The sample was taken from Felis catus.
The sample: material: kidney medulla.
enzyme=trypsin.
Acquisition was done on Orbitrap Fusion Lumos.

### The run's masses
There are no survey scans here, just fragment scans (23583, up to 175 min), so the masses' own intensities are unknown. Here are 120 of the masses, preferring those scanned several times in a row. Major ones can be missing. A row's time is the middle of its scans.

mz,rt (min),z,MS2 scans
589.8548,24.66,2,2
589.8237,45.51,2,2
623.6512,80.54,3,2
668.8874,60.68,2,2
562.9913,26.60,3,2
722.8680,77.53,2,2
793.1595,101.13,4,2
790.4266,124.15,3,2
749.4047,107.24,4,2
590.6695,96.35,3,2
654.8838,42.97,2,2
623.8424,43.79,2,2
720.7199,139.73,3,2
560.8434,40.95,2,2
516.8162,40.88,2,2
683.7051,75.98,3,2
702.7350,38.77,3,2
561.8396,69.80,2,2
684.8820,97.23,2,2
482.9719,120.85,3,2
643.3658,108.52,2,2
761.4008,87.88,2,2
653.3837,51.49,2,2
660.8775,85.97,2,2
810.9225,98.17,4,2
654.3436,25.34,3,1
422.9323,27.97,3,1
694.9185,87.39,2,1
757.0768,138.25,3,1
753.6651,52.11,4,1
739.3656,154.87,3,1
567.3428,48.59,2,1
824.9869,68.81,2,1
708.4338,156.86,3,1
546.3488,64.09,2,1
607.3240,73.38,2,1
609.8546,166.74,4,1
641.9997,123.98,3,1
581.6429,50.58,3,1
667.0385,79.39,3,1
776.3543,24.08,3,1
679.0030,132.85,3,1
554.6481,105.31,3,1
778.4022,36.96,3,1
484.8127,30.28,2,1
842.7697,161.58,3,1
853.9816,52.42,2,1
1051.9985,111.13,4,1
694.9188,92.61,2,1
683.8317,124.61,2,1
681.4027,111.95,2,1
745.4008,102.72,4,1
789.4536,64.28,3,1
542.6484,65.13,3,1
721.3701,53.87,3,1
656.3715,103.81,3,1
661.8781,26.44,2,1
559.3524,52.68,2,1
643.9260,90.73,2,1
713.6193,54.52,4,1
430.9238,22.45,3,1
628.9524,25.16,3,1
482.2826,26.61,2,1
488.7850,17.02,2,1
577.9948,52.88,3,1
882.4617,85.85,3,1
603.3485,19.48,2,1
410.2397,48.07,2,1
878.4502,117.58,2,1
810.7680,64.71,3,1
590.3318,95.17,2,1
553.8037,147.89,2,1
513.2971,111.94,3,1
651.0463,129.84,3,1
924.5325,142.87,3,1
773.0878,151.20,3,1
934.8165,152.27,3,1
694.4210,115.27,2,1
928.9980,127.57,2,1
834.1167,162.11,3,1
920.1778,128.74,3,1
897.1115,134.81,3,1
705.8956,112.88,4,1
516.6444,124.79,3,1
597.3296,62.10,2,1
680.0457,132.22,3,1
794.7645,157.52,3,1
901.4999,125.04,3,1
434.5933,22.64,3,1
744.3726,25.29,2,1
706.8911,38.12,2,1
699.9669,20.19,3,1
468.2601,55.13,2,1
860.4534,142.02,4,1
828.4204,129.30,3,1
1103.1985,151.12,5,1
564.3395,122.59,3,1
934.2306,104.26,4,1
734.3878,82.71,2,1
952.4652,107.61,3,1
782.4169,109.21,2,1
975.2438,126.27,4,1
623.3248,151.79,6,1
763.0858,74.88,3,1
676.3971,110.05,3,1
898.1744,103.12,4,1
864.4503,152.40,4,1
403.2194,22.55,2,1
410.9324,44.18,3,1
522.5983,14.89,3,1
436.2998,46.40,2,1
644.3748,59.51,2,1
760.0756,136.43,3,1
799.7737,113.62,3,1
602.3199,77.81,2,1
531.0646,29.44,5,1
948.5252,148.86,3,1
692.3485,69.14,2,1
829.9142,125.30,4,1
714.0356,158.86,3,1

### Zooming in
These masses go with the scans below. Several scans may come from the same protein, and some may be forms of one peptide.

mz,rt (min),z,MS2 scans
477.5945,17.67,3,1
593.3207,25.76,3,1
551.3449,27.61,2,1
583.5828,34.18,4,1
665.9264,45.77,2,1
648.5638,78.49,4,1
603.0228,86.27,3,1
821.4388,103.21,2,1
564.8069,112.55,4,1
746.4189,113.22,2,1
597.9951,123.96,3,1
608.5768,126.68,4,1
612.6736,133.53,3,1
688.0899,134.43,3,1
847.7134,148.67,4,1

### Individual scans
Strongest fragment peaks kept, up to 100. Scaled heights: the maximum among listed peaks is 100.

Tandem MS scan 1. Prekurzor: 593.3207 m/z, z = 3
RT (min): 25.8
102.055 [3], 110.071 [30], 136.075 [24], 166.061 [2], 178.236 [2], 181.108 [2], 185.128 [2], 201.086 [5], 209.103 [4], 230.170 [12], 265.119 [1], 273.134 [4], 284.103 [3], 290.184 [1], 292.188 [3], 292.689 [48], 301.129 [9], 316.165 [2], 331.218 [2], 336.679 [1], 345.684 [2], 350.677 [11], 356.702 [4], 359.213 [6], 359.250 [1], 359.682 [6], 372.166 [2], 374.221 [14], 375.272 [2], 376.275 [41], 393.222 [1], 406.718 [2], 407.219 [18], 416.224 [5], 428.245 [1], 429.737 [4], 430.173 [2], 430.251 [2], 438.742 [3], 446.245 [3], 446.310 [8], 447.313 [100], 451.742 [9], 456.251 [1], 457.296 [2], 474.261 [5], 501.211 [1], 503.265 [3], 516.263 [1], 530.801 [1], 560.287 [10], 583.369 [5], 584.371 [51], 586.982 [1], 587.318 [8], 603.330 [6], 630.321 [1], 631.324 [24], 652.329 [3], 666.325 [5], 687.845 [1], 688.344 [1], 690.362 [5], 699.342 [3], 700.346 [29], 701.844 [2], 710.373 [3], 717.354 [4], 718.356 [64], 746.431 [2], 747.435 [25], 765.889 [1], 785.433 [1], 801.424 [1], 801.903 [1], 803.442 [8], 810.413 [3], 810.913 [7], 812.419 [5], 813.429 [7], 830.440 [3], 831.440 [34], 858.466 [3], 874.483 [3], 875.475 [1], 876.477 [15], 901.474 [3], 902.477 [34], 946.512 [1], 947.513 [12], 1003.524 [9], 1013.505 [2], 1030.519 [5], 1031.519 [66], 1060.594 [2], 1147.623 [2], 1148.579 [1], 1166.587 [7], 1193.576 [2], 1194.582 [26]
First choice: (tmt)-ESGGASLAEYHAK(tmt)
Match confidence: very strong
From: Apolipoprotein A-I (APOA1, A0ABI7YH13)
Peak identities: 447.313: y2, 1031.519: b9, 718.356: b6, 584.371: y3, 292.689: y3²⁺, 376.275: y1, 831.440: b7, 902.477: b8, 110.071: immonium H, 700.346: b6-H2O, 1194.582: b10, 747.435: y4, 136.075: immonium Y, 631.324: b5, 876.477: y5, 374.221: y4²⁺, 947.513: y6, 230.170: tag ion, 560.287: b4, 1003.524: a9, 301.129: internal YH, 803.442: a7, 587.318: p-H2O³⁺, 1166.587: a10, 813.429: b7-H2O, 603.330: a5, 359.213: b1, 666.325: b11²⁺, 474.261: y6²⁺, 690.362: a6, 201.086: internal AE, 429.737: y5-H2O²⁺, 273.134: internal YH-CO, 209.103: internal HA, 858.466: y5-H2O, 438.742: y5²⁺, 102.055: immonium E, 503.265: b3, 710.373: y12²⁺, 874.483: a8, 446.245: b2, 701.844: b12²⁺, 331.218: a1, 430.173: internal EYH, 372.166: internal YHA, 181.108: internal HA-CO, 1147.623: y8, 1060.594: y7, 1013.505: b9-H2O, 185.128: internal LA, 501.211: internal AEYH, 530.801: y7²⁺, 359.250: y1-NH3

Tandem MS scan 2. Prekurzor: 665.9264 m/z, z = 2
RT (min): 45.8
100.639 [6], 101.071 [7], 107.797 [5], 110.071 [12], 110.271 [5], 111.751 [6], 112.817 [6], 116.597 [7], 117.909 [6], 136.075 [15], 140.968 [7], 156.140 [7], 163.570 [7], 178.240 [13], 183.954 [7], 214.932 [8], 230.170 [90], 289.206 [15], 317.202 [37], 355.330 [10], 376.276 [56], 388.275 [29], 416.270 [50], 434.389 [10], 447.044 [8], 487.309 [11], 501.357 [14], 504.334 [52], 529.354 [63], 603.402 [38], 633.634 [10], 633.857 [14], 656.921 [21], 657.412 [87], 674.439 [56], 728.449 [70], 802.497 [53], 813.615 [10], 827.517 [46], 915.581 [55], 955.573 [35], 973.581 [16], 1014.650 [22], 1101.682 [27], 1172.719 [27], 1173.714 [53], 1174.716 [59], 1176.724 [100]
First choice: (tmt)-SVIQAVQK(tmt)
Match confidence: weak
Close rivals: (tmt)-SVLQAVQK(tmt) - weak
From: Reticulon (RTN3, A0ABI8AGP9)
Peak identities (best match): 230.170: tag ion, 657.412: b4, 728.449: b5, 529.354: b3, 674.439: y4, 376.276: y1, 915.581: y6, 802.497: y5, 504.334: y2, 416.270: b2, 827.517: b6, 603.402: y3, 317.202: b1, 955.573: b7, 388.275: a2, 1014.650: y7, 656.921: p-H2O²⁺, 289.206: a1, 501.357: a3, 487.309: y2-NH3, 101.071: immonium Q

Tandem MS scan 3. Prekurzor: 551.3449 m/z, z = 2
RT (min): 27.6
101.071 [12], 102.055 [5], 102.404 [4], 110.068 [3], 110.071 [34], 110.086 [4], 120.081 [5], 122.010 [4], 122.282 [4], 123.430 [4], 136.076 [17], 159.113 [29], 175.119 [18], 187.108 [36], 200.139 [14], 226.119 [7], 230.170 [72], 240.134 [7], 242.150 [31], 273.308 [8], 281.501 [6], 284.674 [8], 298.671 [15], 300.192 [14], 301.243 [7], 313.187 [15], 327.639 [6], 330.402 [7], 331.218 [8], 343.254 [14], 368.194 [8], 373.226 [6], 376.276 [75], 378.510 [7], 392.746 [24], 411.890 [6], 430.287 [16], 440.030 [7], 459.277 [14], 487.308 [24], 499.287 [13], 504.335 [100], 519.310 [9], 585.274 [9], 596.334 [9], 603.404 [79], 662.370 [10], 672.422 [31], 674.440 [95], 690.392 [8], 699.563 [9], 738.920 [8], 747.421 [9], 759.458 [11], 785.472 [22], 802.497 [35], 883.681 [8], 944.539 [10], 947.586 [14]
First choice: SVIQAVQK(tmt)
Match confidence: weak
Close rivals: SVLQAVQK(tmt) - weak
From: Reticulon (RTN3, A0ABI8AGP9)
Peak identities (best match): 504.335: y2, 674.440: y4, 603.404: y3, 376.276: y1, 230.170: tag ion, 187.108: b2, 802.497: y5, 242.150: internal IQ, 159.113: a2, 487.308: y2-NH3, 785.472: y5-NH3, 313.187: internal IQA, 300.192: b3, 499.287: b5, 101.071: immonium Q

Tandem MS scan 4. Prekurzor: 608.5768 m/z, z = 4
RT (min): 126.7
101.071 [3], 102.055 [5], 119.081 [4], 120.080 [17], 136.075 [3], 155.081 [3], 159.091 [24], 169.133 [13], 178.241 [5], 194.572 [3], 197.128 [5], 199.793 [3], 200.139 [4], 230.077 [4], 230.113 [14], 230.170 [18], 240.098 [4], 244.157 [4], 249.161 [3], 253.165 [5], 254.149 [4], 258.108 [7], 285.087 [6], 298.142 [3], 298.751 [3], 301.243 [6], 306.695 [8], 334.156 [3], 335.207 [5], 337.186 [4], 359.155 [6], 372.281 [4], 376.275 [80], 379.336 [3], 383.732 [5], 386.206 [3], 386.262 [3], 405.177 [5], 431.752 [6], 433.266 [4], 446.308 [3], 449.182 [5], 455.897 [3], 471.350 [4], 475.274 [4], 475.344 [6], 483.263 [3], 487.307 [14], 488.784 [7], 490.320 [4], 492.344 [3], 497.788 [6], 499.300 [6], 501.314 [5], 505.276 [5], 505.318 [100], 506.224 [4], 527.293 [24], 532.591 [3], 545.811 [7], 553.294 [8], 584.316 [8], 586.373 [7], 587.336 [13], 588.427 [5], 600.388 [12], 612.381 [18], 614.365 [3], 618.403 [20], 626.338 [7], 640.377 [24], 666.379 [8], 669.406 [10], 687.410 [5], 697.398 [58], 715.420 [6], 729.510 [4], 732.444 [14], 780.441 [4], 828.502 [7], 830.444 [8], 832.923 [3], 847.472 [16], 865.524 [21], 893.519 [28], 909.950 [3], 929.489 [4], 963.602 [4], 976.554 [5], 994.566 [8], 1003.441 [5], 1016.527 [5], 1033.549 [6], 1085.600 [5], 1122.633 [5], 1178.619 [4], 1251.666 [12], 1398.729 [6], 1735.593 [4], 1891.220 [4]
First choice: LREQIGPVTQEFWDNLEK(tmt)
Match confidence: very strong
From: Apolipoprotein A-I (APOA1, A0ABI7YH13)
Peak identities: 505.318: y2, 376.275: y1, 697.398: b6, 893.519: b8, 527.293: b4, 159.091: immonium W, 640.377: b5, 865.524: a8, 618.403: y3, 612.381: a5, 230.170: tag ion, 120.080: immonium F, 847.472: y5, 230.113: internal TQ, 732.444: y4, 487.307: y2-H2O, 169.133: internal PV-CO, 1251.666: b11, 600.388: y3-H2O, 669.406: a6, 830.444: y5-NH3, 994.566: b9, 626.338: b11²⁺, 258.108: internal EQ, 488.784: b9-H2O²⁺, 1398.729: b12, 499.300: a4, 359.155: internal TQE, 715.420: y4-NH3, 1033.549: y6, 497.788: b9²⁺, 976.554: b9-H2O, 1122.633: b10, 197.128: internal PV, 1016.527: y6-NH3, 405.177: internal QEF, 253.165: y2²⁺, 449.182: internal FWD, 102.055: immonium E, 506.224: internal TQEF, 240.098: internal EQ-H2O, 230.077: internal DN, 254.149: internal GPV, 244.157: y2-H2O²⁺, 334.156: internal FW, 101.071: immonium Q, 155.081: internal GP

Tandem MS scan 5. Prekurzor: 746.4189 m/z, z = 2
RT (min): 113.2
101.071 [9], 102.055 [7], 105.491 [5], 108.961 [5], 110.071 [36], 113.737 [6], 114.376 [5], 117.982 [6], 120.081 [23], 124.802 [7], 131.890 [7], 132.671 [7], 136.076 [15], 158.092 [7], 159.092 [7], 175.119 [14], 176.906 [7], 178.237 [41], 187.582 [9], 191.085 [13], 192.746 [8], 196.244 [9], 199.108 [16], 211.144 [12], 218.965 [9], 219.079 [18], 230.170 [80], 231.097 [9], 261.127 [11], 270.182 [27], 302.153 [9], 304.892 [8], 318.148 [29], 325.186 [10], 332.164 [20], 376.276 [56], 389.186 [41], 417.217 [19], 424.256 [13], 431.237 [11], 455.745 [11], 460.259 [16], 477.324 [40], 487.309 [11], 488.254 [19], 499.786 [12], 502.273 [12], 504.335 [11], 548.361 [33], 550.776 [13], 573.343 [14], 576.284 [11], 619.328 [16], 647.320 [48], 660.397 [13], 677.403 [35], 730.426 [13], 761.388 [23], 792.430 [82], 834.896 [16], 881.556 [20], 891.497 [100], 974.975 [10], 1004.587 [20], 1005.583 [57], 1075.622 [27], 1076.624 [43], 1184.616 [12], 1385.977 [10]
First choice: VGLM(ox)AIVDEATK(tmt)
Match confidence: very strong
From: Apolipoprotein A-I (APOA1, A0ABI7YH13)
Peak identities: 891.497: y6, 792.430: y5, 230.170: tag ion, 376.276: y1, 389.186: internal GLM(ox)A, 477.324: y2, 677.403: y4, 548.361: y3, 318.148: internal GLM(ox), 1075.622: y8, 270.182: b3, 1004.587: y7, 332.164: internal LM(ox)A, 417.217: b4, 488.254: b5, 460.259: a5, 424.256: b5-CH4SO, 102.055: immonium E

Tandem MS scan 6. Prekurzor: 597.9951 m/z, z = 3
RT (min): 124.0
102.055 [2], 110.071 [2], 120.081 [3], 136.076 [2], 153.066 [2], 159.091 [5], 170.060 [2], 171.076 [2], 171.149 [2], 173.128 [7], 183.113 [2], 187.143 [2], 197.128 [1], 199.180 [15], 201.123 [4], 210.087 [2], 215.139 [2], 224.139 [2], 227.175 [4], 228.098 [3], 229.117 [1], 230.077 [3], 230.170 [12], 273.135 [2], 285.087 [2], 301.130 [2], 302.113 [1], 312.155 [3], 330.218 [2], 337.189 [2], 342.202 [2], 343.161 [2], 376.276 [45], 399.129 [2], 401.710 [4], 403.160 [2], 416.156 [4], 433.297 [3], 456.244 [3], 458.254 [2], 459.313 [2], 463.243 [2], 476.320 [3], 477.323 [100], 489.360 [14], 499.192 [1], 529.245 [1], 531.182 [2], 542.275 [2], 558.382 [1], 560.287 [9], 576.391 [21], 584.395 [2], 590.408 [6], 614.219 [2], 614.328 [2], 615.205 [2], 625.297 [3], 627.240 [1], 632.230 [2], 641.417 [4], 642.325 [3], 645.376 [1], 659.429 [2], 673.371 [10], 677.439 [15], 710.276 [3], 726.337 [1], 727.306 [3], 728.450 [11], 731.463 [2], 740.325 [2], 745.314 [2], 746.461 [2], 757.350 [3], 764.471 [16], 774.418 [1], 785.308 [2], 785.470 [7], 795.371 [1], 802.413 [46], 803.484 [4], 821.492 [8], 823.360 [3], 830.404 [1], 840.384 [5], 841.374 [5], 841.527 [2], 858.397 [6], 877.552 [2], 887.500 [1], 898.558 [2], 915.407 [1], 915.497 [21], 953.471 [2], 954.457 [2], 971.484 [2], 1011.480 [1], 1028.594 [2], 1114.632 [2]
First choice: LLDNWDTLGSTVTK(tmt)
Match confidence: very strong
From: Apolipoprotein A-I (APOA1, A0ABI7YH13)
Peak identities: 477.323: y2, 376.276: y1, 576.391: y3, 764.471: y5, 199.180: a2, 677.439: y4, 230.170: tag ion, 821.492: y6, 173.128: internal TV-CO, 858.397: b7, 159.091: immonium W, 841.374: b7-NH3, 840.384: b7-H2O, 227.175: b2, 803.484: y6-H2O, 416.156: internal DNW, 201.123: internal TV, 757.350: b6, 230.077: internal DN, 642.325: b5, 625.297: b5-NH3, 456.244: b4, 403.160: internal WDT, 342.202: b3, 215.139: internal TL, 301.130: internal NW, 183.113: internal TV-H2O, 971.484: b8, 954.457: b8-NH3, 531.182: internal DNWD, 659.429: y4-H2O, 187.143: internal TL-CO, 330.218: y4-H2O²⁺, 953.471: b8-H2O, 343.161: internal LDN, 614.328: a5, 746.461: y5-H2O, 273.135: internal NW-CO, 459.313: y2-H2O, 740.325: b6-NH3, 558.382: y3-H2O, 830.404: a7, 1011.480: b9-NH3, 197.128: internal TL-H2O, 302.113: internal WD, 229.117: internal LD

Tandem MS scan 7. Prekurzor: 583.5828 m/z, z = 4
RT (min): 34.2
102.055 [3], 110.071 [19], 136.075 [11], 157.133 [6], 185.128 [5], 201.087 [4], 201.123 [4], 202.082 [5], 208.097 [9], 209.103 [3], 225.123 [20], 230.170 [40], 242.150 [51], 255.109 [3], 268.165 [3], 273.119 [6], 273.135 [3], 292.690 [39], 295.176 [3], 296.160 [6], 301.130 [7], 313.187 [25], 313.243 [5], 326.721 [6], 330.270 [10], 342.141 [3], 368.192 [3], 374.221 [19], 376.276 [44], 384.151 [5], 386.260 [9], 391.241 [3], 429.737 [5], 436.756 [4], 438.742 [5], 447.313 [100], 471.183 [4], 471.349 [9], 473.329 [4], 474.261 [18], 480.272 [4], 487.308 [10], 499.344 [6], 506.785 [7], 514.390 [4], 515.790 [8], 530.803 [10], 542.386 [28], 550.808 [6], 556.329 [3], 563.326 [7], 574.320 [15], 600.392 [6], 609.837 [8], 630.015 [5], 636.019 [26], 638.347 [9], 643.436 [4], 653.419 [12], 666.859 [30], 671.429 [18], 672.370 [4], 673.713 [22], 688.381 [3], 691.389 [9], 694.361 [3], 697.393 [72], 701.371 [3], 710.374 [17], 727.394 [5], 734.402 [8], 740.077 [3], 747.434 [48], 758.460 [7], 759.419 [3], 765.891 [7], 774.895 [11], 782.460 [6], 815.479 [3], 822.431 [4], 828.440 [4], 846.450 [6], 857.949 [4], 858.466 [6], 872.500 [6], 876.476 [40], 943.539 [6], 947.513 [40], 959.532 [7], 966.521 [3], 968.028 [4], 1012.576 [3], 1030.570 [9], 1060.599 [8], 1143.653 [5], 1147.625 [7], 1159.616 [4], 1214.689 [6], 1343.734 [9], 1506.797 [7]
Against scan 1, this peptide measures about 553.36 Da heavier. The peaks in common include scan 1's y5, y5²⁺, y6, y6²⁺, y7, y7²⁺, y8 and y12²⁺.
First choice: LQALK(tmt)ESGGASLAEYHAK(tmt)
Match confidence: very strong
From: Apolipoprotein A-I (APOA1, A0ABI7YH13)
Peak identities: 447.313: y2, 697.393: y16³⁺, 242.150: b2, 747.434: y4, 376.276: y1, 876.476: y5, 947.513: y6, 230.170: tag ion, 292.690: y3²⁺, 666.859: y11²⁺, 542.386: internal ALK(tmt), 636.019: y14³⁺, 313.187: b3, 673.713: y15³⁺, 225.123: b2-NH3, 374.221: y4²⁺, 110.071: immonium H, 671.429: internal ALK(tmt)E, 474.261: y6²⁺, 710.374: y12²⁺, 574.320: y8²⁺, 774.895: y13²⁺, 136.075: immonium Y, 530.803: y7²⁺, 487.308: internal K(tmt)E, 471.349: internal LK(tmt), 638.347: y10²⁺, 1060.599: y7, 609.837: y9²⁺, 301.130: internal YH, 1147.625: y8, 765.891: y13-H2O²⁺, 600.392: internal LK(tmt)E, 858.466: y5-H2O, 273.119: internal SGGA, 157.133: internal AL-CO, 296.160: b3-NH3, 438.742: y5²⁺, 429.737: y5-H2O²⁺, 202.082: internal SGG, 185.128: internal AL, 201.087: internal AE, 201.123: internal SL, 102.055: immonium E, 209.103: internal HA, 701.371: y12-H2O²⁺, 740.077: y17³⁺, 295.176: b3-H2O, 273.135: internal YH-CO

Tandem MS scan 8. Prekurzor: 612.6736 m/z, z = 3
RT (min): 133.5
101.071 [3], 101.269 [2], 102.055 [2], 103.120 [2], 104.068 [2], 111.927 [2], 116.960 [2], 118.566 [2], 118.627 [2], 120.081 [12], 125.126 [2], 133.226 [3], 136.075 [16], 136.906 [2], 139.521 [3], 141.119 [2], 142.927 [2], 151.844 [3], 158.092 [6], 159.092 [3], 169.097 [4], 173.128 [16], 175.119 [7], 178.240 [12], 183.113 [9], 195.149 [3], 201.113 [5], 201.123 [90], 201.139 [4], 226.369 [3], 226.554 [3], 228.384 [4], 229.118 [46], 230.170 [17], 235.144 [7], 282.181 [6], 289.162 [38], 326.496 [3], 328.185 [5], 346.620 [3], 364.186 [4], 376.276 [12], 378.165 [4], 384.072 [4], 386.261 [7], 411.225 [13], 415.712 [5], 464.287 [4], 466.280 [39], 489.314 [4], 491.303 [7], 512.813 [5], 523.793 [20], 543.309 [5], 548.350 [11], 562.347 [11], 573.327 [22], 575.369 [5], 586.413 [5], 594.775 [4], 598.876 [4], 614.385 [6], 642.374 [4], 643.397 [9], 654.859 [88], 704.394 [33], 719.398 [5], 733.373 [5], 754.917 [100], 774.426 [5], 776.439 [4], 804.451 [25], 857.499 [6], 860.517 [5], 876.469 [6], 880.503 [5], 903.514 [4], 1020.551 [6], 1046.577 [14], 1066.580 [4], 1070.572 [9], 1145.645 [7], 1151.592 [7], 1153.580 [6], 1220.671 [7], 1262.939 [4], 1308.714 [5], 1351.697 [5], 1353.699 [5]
First choice: DLVTVYVDAVK(tmt)DGGR
Match confidence: very strong
From: Apolipoprotein A-I (APOA1, A0ABI7YH13)
Peak identities: 754.917: y12²⁺, 201.123: a2, 654.859: y10²⁺, 229.118: b2, 466.280: y7²⁺, 289.162: y3, 704.394: y11²⁺, 804.451: y13²⁺, 573.327: y9²⁺, 523.793: y8²⁺, 230.170: tag ion, 136.075: immonium Y, 1046.577: y8, 411.225: b4-H2O, 643.397: internal DAVK(tmt), 1145.645: y9, 175.119: y1, 158.092: y1-NH3, 774.426: b12²⁺, 860.517: y6, 1308.714: y10, 328.185: b3, 364.186: internal TVY, 378.165: internal YVD

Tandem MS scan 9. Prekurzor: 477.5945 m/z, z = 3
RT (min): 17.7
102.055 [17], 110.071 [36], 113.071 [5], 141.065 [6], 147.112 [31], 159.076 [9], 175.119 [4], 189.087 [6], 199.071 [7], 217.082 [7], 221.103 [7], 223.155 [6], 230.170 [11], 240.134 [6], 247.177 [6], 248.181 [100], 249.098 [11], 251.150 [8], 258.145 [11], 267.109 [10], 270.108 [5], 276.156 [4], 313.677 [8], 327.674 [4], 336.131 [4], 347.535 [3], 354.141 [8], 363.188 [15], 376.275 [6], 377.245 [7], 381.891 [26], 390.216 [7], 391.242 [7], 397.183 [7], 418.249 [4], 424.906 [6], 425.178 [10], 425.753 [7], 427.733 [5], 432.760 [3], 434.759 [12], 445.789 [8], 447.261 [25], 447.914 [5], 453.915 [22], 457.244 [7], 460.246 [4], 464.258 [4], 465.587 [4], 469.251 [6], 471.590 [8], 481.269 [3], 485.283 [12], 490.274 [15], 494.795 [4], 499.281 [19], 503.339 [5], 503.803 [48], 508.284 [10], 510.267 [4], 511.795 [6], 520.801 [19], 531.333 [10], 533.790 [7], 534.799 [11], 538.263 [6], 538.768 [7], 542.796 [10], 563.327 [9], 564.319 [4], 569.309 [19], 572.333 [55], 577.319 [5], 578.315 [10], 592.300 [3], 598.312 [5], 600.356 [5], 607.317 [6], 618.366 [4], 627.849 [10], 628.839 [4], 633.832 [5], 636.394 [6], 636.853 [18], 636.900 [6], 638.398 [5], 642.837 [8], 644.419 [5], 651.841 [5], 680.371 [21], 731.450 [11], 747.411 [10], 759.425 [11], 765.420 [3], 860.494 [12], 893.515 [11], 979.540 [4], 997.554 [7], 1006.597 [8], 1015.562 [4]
First choice: ASEHLSTLSEK(tmt)
Match confidence: very strong
From: Apolipoprotein A-I (APOA1, A0ABI7YH13)
Peak identities: 572.333: y8²⁺, 503.803: y7²⁺, 110.071: immonium H, 381.891: y8³⁺, 447.261: y6²⁺, 453.915: y10³⁺, 680.371: y10²⁺, 636.853: y9²⁺, 102.055: immonium E, 893.515: y6, 230.170: tag ion, 627.849: y9-H2O²⁺, 425.178: b4, 563.327: y8-H2O²⁺, 159.076: b2, 354.141: internal SEH, 471.590: p-H2O³⁺, 1006.597: y7, 397.183: a4, 538.263: b5, 376.275: y1, 141.065: b2-H2O, 424.906: y9³⁺, 270.108: b3-H2O, 336.131: internal SEH-H2O, 494.795: y7-H2O²⁺, 510.267: a5

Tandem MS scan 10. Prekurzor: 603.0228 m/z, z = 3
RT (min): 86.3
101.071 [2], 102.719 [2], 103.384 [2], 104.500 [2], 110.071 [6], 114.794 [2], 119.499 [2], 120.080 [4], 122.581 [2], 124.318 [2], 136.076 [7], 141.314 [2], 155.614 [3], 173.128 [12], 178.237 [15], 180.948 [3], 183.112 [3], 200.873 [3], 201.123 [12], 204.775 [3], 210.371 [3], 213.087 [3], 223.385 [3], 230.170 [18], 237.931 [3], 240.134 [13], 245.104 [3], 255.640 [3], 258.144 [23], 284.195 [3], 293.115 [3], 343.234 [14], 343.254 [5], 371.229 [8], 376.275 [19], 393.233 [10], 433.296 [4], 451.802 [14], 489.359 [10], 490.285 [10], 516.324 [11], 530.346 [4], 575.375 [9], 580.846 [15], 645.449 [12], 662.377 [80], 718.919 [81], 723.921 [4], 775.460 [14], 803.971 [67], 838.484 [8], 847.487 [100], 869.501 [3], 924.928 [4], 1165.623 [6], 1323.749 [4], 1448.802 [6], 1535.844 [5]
First choice: ISGLIYEETRGVLK(tmt)
Match confidence: very strong
From: Histone H4 (A0ABI7YUK7)
Peak identities: 847.487: y13²⁺, 718.919: y10²⁺, 662.377: y9²⁺, 803.971: y12²⁺, 258.144: b3, 376.275: y1, 230.170: tag ion, 580.846: y8²⁺, 775.460: y11²⁺, 451.802: y6²⁺, 343.234: a4, 240.134: b3-H2O, 201.123: b2, 173.128: a2, 645.449: y4, 516.324: y7²⁺, 489.359: y2, 371.229: b4, 838.484: y13-H2O²⁺, 136.076: immonium Y, 1323.749: y9, 183.112: b2-H2O, 284.195: internal GLI, 293.115: internal YE

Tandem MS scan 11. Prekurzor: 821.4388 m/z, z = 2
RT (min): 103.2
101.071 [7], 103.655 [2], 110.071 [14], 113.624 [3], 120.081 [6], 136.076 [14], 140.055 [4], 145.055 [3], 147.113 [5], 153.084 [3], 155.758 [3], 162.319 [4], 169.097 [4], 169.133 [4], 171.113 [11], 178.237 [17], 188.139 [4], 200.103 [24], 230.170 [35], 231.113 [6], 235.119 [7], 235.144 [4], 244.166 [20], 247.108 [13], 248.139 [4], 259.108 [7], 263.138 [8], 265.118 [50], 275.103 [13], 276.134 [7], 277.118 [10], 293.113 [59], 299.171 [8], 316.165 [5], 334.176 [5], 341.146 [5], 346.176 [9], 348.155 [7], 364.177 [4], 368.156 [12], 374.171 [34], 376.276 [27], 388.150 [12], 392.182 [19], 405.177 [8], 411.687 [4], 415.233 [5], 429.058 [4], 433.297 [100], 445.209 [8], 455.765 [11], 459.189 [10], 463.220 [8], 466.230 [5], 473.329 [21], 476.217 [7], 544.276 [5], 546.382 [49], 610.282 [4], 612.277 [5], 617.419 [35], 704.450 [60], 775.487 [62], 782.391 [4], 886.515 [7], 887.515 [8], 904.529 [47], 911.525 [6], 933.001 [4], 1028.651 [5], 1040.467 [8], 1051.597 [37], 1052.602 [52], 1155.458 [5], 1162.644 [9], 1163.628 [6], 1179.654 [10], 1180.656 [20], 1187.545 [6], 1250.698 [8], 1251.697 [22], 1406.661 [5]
First choice: EYVAQFEASALGK(tmt)
Match confidence: very strong
From: Apolipoprotein A-I (APOA1, A0ABI7YH13)
Peak identities: 433.297: y2, 775.487: y6, 704.450: y5, 293.113: b2, 265.118: a2, 546.382: y3, 904.529: y7, 1051.597: y8, 230.170: tag ion, 617.419: y4, 374.171: b3-H2O, 376.276: y1, 200.103: internal AQ, 392.182: b3, 136.076: immonium Y, 275.103: b2-H2O, 171.113: internal VA, 1179.654: y9, 277.118: internal FE, 463.220: b4, 445.209: b4-H2O, 299.171: internal VAQ, 405.177: internal QFE, 263.138: internal YV, 887.515: y7-H2O isotope, 1250.698: y10, 276.134: internal QF, 101.071: immonium Q, 259.108: internal FE-H2O, 886.515: y7-H2O, 476.217: internal AQFE, 348.155: internal FEA, 120.081: immonium F, 334.176: internal YVA, 248.139: internal QF-CO, 235.144: internal YV-CO

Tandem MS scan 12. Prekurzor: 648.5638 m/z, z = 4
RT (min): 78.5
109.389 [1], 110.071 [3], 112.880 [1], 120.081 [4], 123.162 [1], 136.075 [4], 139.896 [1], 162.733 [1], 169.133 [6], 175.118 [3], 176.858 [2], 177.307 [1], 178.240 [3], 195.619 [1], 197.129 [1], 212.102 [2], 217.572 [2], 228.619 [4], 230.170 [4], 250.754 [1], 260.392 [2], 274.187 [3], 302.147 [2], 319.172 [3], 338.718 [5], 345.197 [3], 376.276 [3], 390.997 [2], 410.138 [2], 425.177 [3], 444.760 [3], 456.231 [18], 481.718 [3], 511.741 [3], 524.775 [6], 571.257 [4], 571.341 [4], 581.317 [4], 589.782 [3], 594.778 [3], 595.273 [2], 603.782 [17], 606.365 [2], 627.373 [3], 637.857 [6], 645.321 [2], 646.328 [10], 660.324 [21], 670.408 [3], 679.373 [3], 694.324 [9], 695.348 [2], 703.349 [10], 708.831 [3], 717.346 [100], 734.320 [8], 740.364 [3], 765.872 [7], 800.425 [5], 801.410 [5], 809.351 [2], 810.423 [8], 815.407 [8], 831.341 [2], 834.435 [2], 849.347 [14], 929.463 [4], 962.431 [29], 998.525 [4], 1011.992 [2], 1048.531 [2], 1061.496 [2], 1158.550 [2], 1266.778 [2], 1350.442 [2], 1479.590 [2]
First choice: (tmt)-DSFDDRGPSLNPVLDYDHGSR
Match confidence: very strong
From: Matrin 3 (MATR3, A0ABI7ZM62)
Peak identities: 717.346: b11²⁺, 962.431: y8, 660.324: b10²⁺, 456.231: y4, 603.782: b9²⁺, 849.347: y7, 694.324: b4, 815.407: b13²⁺, 734.320: y6, 765.872: b12²⁺, 169.133: internal PV-CO, 230.170: tag ion, 571.257: y5, 929.463: b15²⁺, 136.075: immonium Y, 228.619: y4²⁺, 120.081: immonium F, 319.172: y3, 594.778: b9-H2O²⁺, 708.831: b11-NH3²⁺, 110.071: immonium H, 425.177: y7²⁺, 481.718: y8²⁺, 175.118: y1, 345.197: b1, 511.741: b7²⁺, 831.341: y7-H2O, 1061.496: y9, 1158.550: y10, 809.351: b5, 595.273: b9-NH3²⁺, 302.147: y3-NH3, 212.102: internal NP, 197.129: internal PV
Another precursor seems to contribute: (tmt)-NVQVYNPTPNSLDVR/3 at m/z 649.02, with 274.187: y2, 571.341: b3, 670.408: b4, 800.425: y7, 998.525: y9

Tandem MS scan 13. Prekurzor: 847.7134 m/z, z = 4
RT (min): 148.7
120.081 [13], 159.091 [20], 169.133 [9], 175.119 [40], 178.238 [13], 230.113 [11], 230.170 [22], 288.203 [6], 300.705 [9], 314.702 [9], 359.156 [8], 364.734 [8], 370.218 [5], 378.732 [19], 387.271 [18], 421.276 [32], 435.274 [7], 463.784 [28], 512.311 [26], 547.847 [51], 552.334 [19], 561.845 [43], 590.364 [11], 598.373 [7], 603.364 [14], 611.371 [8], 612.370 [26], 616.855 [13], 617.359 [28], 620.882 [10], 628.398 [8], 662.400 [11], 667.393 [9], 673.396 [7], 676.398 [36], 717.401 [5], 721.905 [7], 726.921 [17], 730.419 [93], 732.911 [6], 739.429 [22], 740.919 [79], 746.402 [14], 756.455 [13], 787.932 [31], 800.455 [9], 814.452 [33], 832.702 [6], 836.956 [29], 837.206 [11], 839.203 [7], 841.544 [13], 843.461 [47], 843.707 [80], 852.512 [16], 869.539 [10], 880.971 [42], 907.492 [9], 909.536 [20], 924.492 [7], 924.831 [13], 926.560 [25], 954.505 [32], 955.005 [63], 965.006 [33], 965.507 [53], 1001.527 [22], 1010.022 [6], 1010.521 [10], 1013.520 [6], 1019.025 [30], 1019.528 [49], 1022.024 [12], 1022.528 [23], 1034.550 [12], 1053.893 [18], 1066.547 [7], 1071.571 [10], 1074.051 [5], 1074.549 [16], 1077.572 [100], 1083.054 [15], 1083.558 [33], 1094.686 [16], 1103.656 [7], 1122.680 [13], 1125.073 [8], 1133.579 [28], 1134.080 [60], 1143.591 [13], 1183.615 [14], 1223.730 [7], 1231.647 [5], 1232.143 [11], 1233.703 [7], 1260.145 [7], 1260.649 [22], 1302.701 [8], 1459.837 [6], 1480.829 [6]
First choice: (tmt)-LREQIGPVTQEFWDNLEK(tmt)ETEVLR
Match confidence: very strong
From: Apolipoprotein A-I (APOA1, A0ABI7YH13)
Peak identities: 730.419: y10²⁺, 843.707: p-NH3⁴⁺ isotope, 740.919: b11²⁺, 955.005: y13²⁺ isotope, 1134.080: b17-H2O²⁺, 965.507: b14²⁺ isotope, 1019.528: y14²⁺ isotope, 843.461: p-NH3⁴⁺, 561.845: b8²⁺, 880.971: y12²⁺, 175.119: y1, 676.398: b10²⁺, 1083.558: y15²⁺ isotope, 814.452: b12²⁺, 965.006: b14²⁺, 954.505: y13²⁺, 787.932: y11²⁺, 1019.025: y14²⁺, 463.784: b6²⁺, 617.359: y5, 1133.579: y16²⁺, 612.370: b9²⁺, 512.311: b7²⁺, 926.560: b6, 1022.528: b15²⁺ isotope, 230.170: tag ion, 739.429: b4-NH3, 159.091: immonium W, 909.536: b6-NH3, 552.334: y7²⁺, 378.732: b4²⁺, 387.271: y3, 1074.549: y15-NH3²⁺, 1094.686: a8, 852.512: b5-NH3, 1083.054: y15²⁺, 603.364: b9-H2O²⁺, 746.402: y6, 1122.680: b8, 924.831: b19³⁺ isotope, 120.081: immonium F, 756.455: b4, 616.855: y8²⁺, 841.544: a5, 1022.024: b15²⁺, 230.113: internal TQ, 1232.143: y18²⁺ isotope, 869.539: b5, 1010.521: y14-NH3²⁺, 907.492: b13²⁺, 314.702: b3²⁺, 667.393: b10-H2O²⁺, 359.156: internal TQE, 1125.073: y16-NH3²⁺, 611.371: b3-NH3, 628.398: b3, 673.396: y9²⁺, 435.274: b5²⁺, 1103.656: y7, 924.492: b19³⁺, 721.905: y10-NH3²⁺, 1260.145: y19²⁺, 1223.730: b9, 1480.829: b11, 288.203: y2, 1010.022: y14-H2O²⁺, 1013.520: b15-NH3²⁺, 1459.837: y10, 1231.647: y18²⁺, 1074.051: y15-H2O²⁺, 717.401: internal EK(tmt)ET, 370.218: b4-NH3²⁺

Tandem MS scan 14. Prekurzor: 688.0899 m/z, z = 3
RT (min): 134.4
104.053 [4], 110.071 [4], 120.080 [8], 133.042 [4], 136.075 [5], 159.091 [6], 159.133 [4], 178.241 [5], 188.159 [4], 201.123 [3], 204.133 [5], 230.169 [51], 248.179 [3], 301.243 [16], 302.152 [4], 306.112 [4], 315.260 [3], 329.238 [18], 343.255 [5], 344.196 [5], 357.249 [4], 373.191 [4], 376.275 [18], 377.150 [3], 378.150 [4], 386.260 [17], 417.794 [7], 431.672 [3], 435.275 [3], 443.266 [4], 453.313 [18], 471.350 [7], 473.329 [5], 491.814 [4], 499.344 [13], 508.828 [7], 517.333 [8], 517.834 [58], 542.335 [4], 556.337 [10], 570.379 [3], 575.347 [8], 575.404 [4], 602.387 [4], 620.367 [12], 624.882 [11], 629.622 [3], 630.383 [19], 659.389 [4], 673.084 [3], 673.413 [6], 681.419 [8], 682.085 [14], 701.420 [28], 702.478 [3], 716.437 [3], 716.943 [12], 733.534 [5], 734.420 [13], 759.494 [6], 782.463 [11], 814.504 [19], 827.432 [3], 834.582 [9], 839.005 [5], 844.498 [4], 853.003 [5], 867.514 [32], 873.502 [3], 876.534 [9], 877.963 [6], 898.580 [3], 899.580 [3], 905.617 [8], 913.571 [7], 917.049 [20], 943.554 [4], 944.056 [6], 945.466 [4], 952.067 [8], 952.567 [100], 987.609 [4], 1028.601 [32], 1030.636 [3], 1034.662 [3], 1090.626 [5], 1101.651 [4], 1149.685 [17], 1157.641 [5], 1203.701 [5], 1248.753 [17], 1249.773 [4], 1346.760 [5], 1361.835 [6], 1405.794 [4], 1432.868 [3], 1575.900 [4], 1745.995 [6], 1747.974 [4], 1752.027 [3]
First choice: (tmt)-VGLMAIVDEATK(tmt)K(tmt)
Match confidence: very strong
From: Apolipoprotein A-I (APOA1, A0ABI7YH13)
Peak identities: 517.834: y5²⁺, 230.169: tag ion, 867.514: y12²⁺, 1028.601: b8, 701.420: b5, 814.504: b6, 630.383: b4, 453.313: y4²⁺, 376.275: y1, 329.238: b1, 1248.753: y7, 1149.685: y6, 386.260: b2, 301.243: a1, 682.085: p-H2O³⁺, 499.344: b3, 716.943: y9²⁺, 782.463: y10²⁺, 624.882: y7²⁺, 834.582: y3, 681.419: y8²⁺, 575.347: y6²⁺, 905.617: y4, 471.350: a3, 508.828: y5-H2O²⁺, 417.794: y3²⁺, 913.571: b7, 1361.835: y8, 839.005: y11²⁺, 733.534: y2, 1157.641: b9, 104.053: immonium M, 659.389: internal EATK(tmt), 373.191: internal GLMA, 302.152: internal GLM, 602.387: a4, 1432.868: y9, 1034.662: y5

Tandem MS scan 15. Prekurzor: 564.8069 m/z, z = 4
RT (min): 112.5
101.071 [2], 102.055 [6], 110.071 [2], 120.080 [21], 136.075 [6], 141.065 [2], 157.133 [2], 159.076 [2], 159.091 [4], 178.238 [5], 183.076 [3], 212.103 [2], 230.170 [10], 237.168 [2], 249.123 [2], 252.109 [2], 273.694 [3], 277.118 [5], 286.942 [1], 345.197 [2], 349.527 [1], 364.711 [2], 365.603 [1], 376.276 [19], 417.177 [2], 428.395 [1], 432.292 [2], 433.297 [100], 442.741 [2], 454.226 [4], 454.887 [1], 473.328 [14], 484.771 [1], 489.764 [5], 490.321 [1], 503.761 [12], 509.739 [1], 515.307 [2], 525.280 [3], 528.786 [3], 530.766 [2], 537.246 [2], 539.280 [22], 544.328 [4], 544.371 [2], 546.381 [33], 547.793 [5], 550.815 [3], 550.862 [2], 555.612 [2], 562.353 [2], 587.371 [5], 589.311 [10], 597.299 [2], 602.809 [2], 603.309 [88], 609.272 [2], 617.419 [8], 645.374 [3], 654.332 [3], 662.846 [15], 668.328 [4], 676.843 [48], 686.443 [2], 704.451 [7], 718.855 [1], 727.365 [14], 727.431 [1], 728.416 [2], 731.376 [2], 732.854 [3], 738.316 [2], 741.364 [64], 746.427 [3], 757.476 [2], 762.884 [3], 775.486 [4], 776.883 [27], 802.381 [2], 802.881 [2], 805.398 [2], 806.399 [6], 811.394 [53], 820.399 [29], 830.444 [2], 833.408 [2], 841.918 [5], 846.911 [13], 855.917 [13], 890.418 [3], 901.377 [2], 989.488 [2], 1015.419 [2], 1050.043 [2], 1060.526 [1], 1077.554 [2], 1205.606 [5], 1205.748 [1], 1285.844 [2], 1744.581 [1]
Against scan 11, this peptide measures about 614.34 Da heavier. Recurring here: that scan's y1, y2, y3, y4, y5 and y6. Moved by the same mass: that scan's b4 to 1077.554 (b8 here).
First choice: (tmt)-DGGREYVAQFEASALGK(tmt)
Match confidence: very strong
From: Apolipoprotein A-I (APOA1, A0ABI7YH13)
Peak identities: 433.297: y2, 603.309: b9²⁺, 741.364: b11²⁺, 811.394: b13-H2O²⁺, 676.843: b10²⁺, 546.381: y3, 820.399: b13²⁺, 776.883: b12²⁺, 539.280: b8²⁺, 120.080: immonium F, 376.276: y1, 855.917: b14²⁺, 846.911: b14-H2O²⁺, 503.761: b7²⁺, 230.170: tag ion, 617.419: y4, 704.451: y5, 136.075: immonium Y, 102.055: immonium E, 277.118: internal FE, 1205.606: b9, 775.486: y6, 668.328: b10-NH3²⁺, 454.226: b6²⁺, 273.694: y3²⁺, 890.418: b6-NH3, 732.854: b11-NH3²⁺, 530.766: b8-NH3²⁺, 159.076: internal AS, 989.488: b7-NH3, 1077.554: b8, 345.197: b1, 101.071: immonium Q, 757.476: y6-H2O, 686.443: y5-H2O, 141.065: internal AS-H2O, 249.123: internal FE-CO, 1060.526: b8-NH3

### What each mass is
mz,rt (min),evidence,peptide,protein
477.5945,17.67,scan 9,ASEHLSTLSEK(tmt),APOA1
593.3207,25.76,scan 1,(tmt)-ESGGASLAEYHAK(tmt),APOA1
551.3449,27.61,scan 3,SVIQAVQK(tmt) (I or L uncertain),RTN3
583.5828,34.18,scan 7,LQALK(tmt)ESGGASLAEYHAK(tmt),APOA1
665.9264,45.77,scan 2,(tmt)-SVIQAVQK(tmt) (I or L uncertain),RTN3
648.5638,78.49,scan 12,(tmt)-DSFDDRGPSLNPVLDYDHGSR,MATR3
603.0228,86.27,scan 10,ISGLIYEETRGVLK(tmt),Histone H4 (A0ABI7YUK7)
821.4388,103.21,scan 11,EYVAQFEASALGK(tmt),APOA1
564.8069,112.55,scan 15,(tmt)-DGGREYVAQFEASALGK(tmt),APOA1
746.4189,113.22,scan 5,VGLM(ox)AIVDEATK(tmt),APOA1
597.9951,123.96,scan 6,LLDNWDTLGSTVTK(tmt),APOA1
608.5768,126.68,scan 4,LREQIGPVTQEFWDNLEK(tmt),APOA1
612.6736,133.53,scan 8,DLVTVYVDAVK(tmt)DGGR,APOA1
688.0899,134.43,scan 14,(tmt)-VGLMAIVDEATK(tmt)K(tmt),APOA1
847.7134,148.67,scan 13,(tmt)-LREQIGPVTQEFWDNLEK(tmt)ETEVLR,APOA1

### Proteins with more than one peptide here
- Scans 1, 4, 5, 6, 7, 8, 9, 11, 13, 14 and 15: 11 peptides of Apolipoprotein A-I (APOA1, A0ABI7YH13). These scans cover residues 86-113, 119-156, 251-279 and 300-312 of its 316 residues.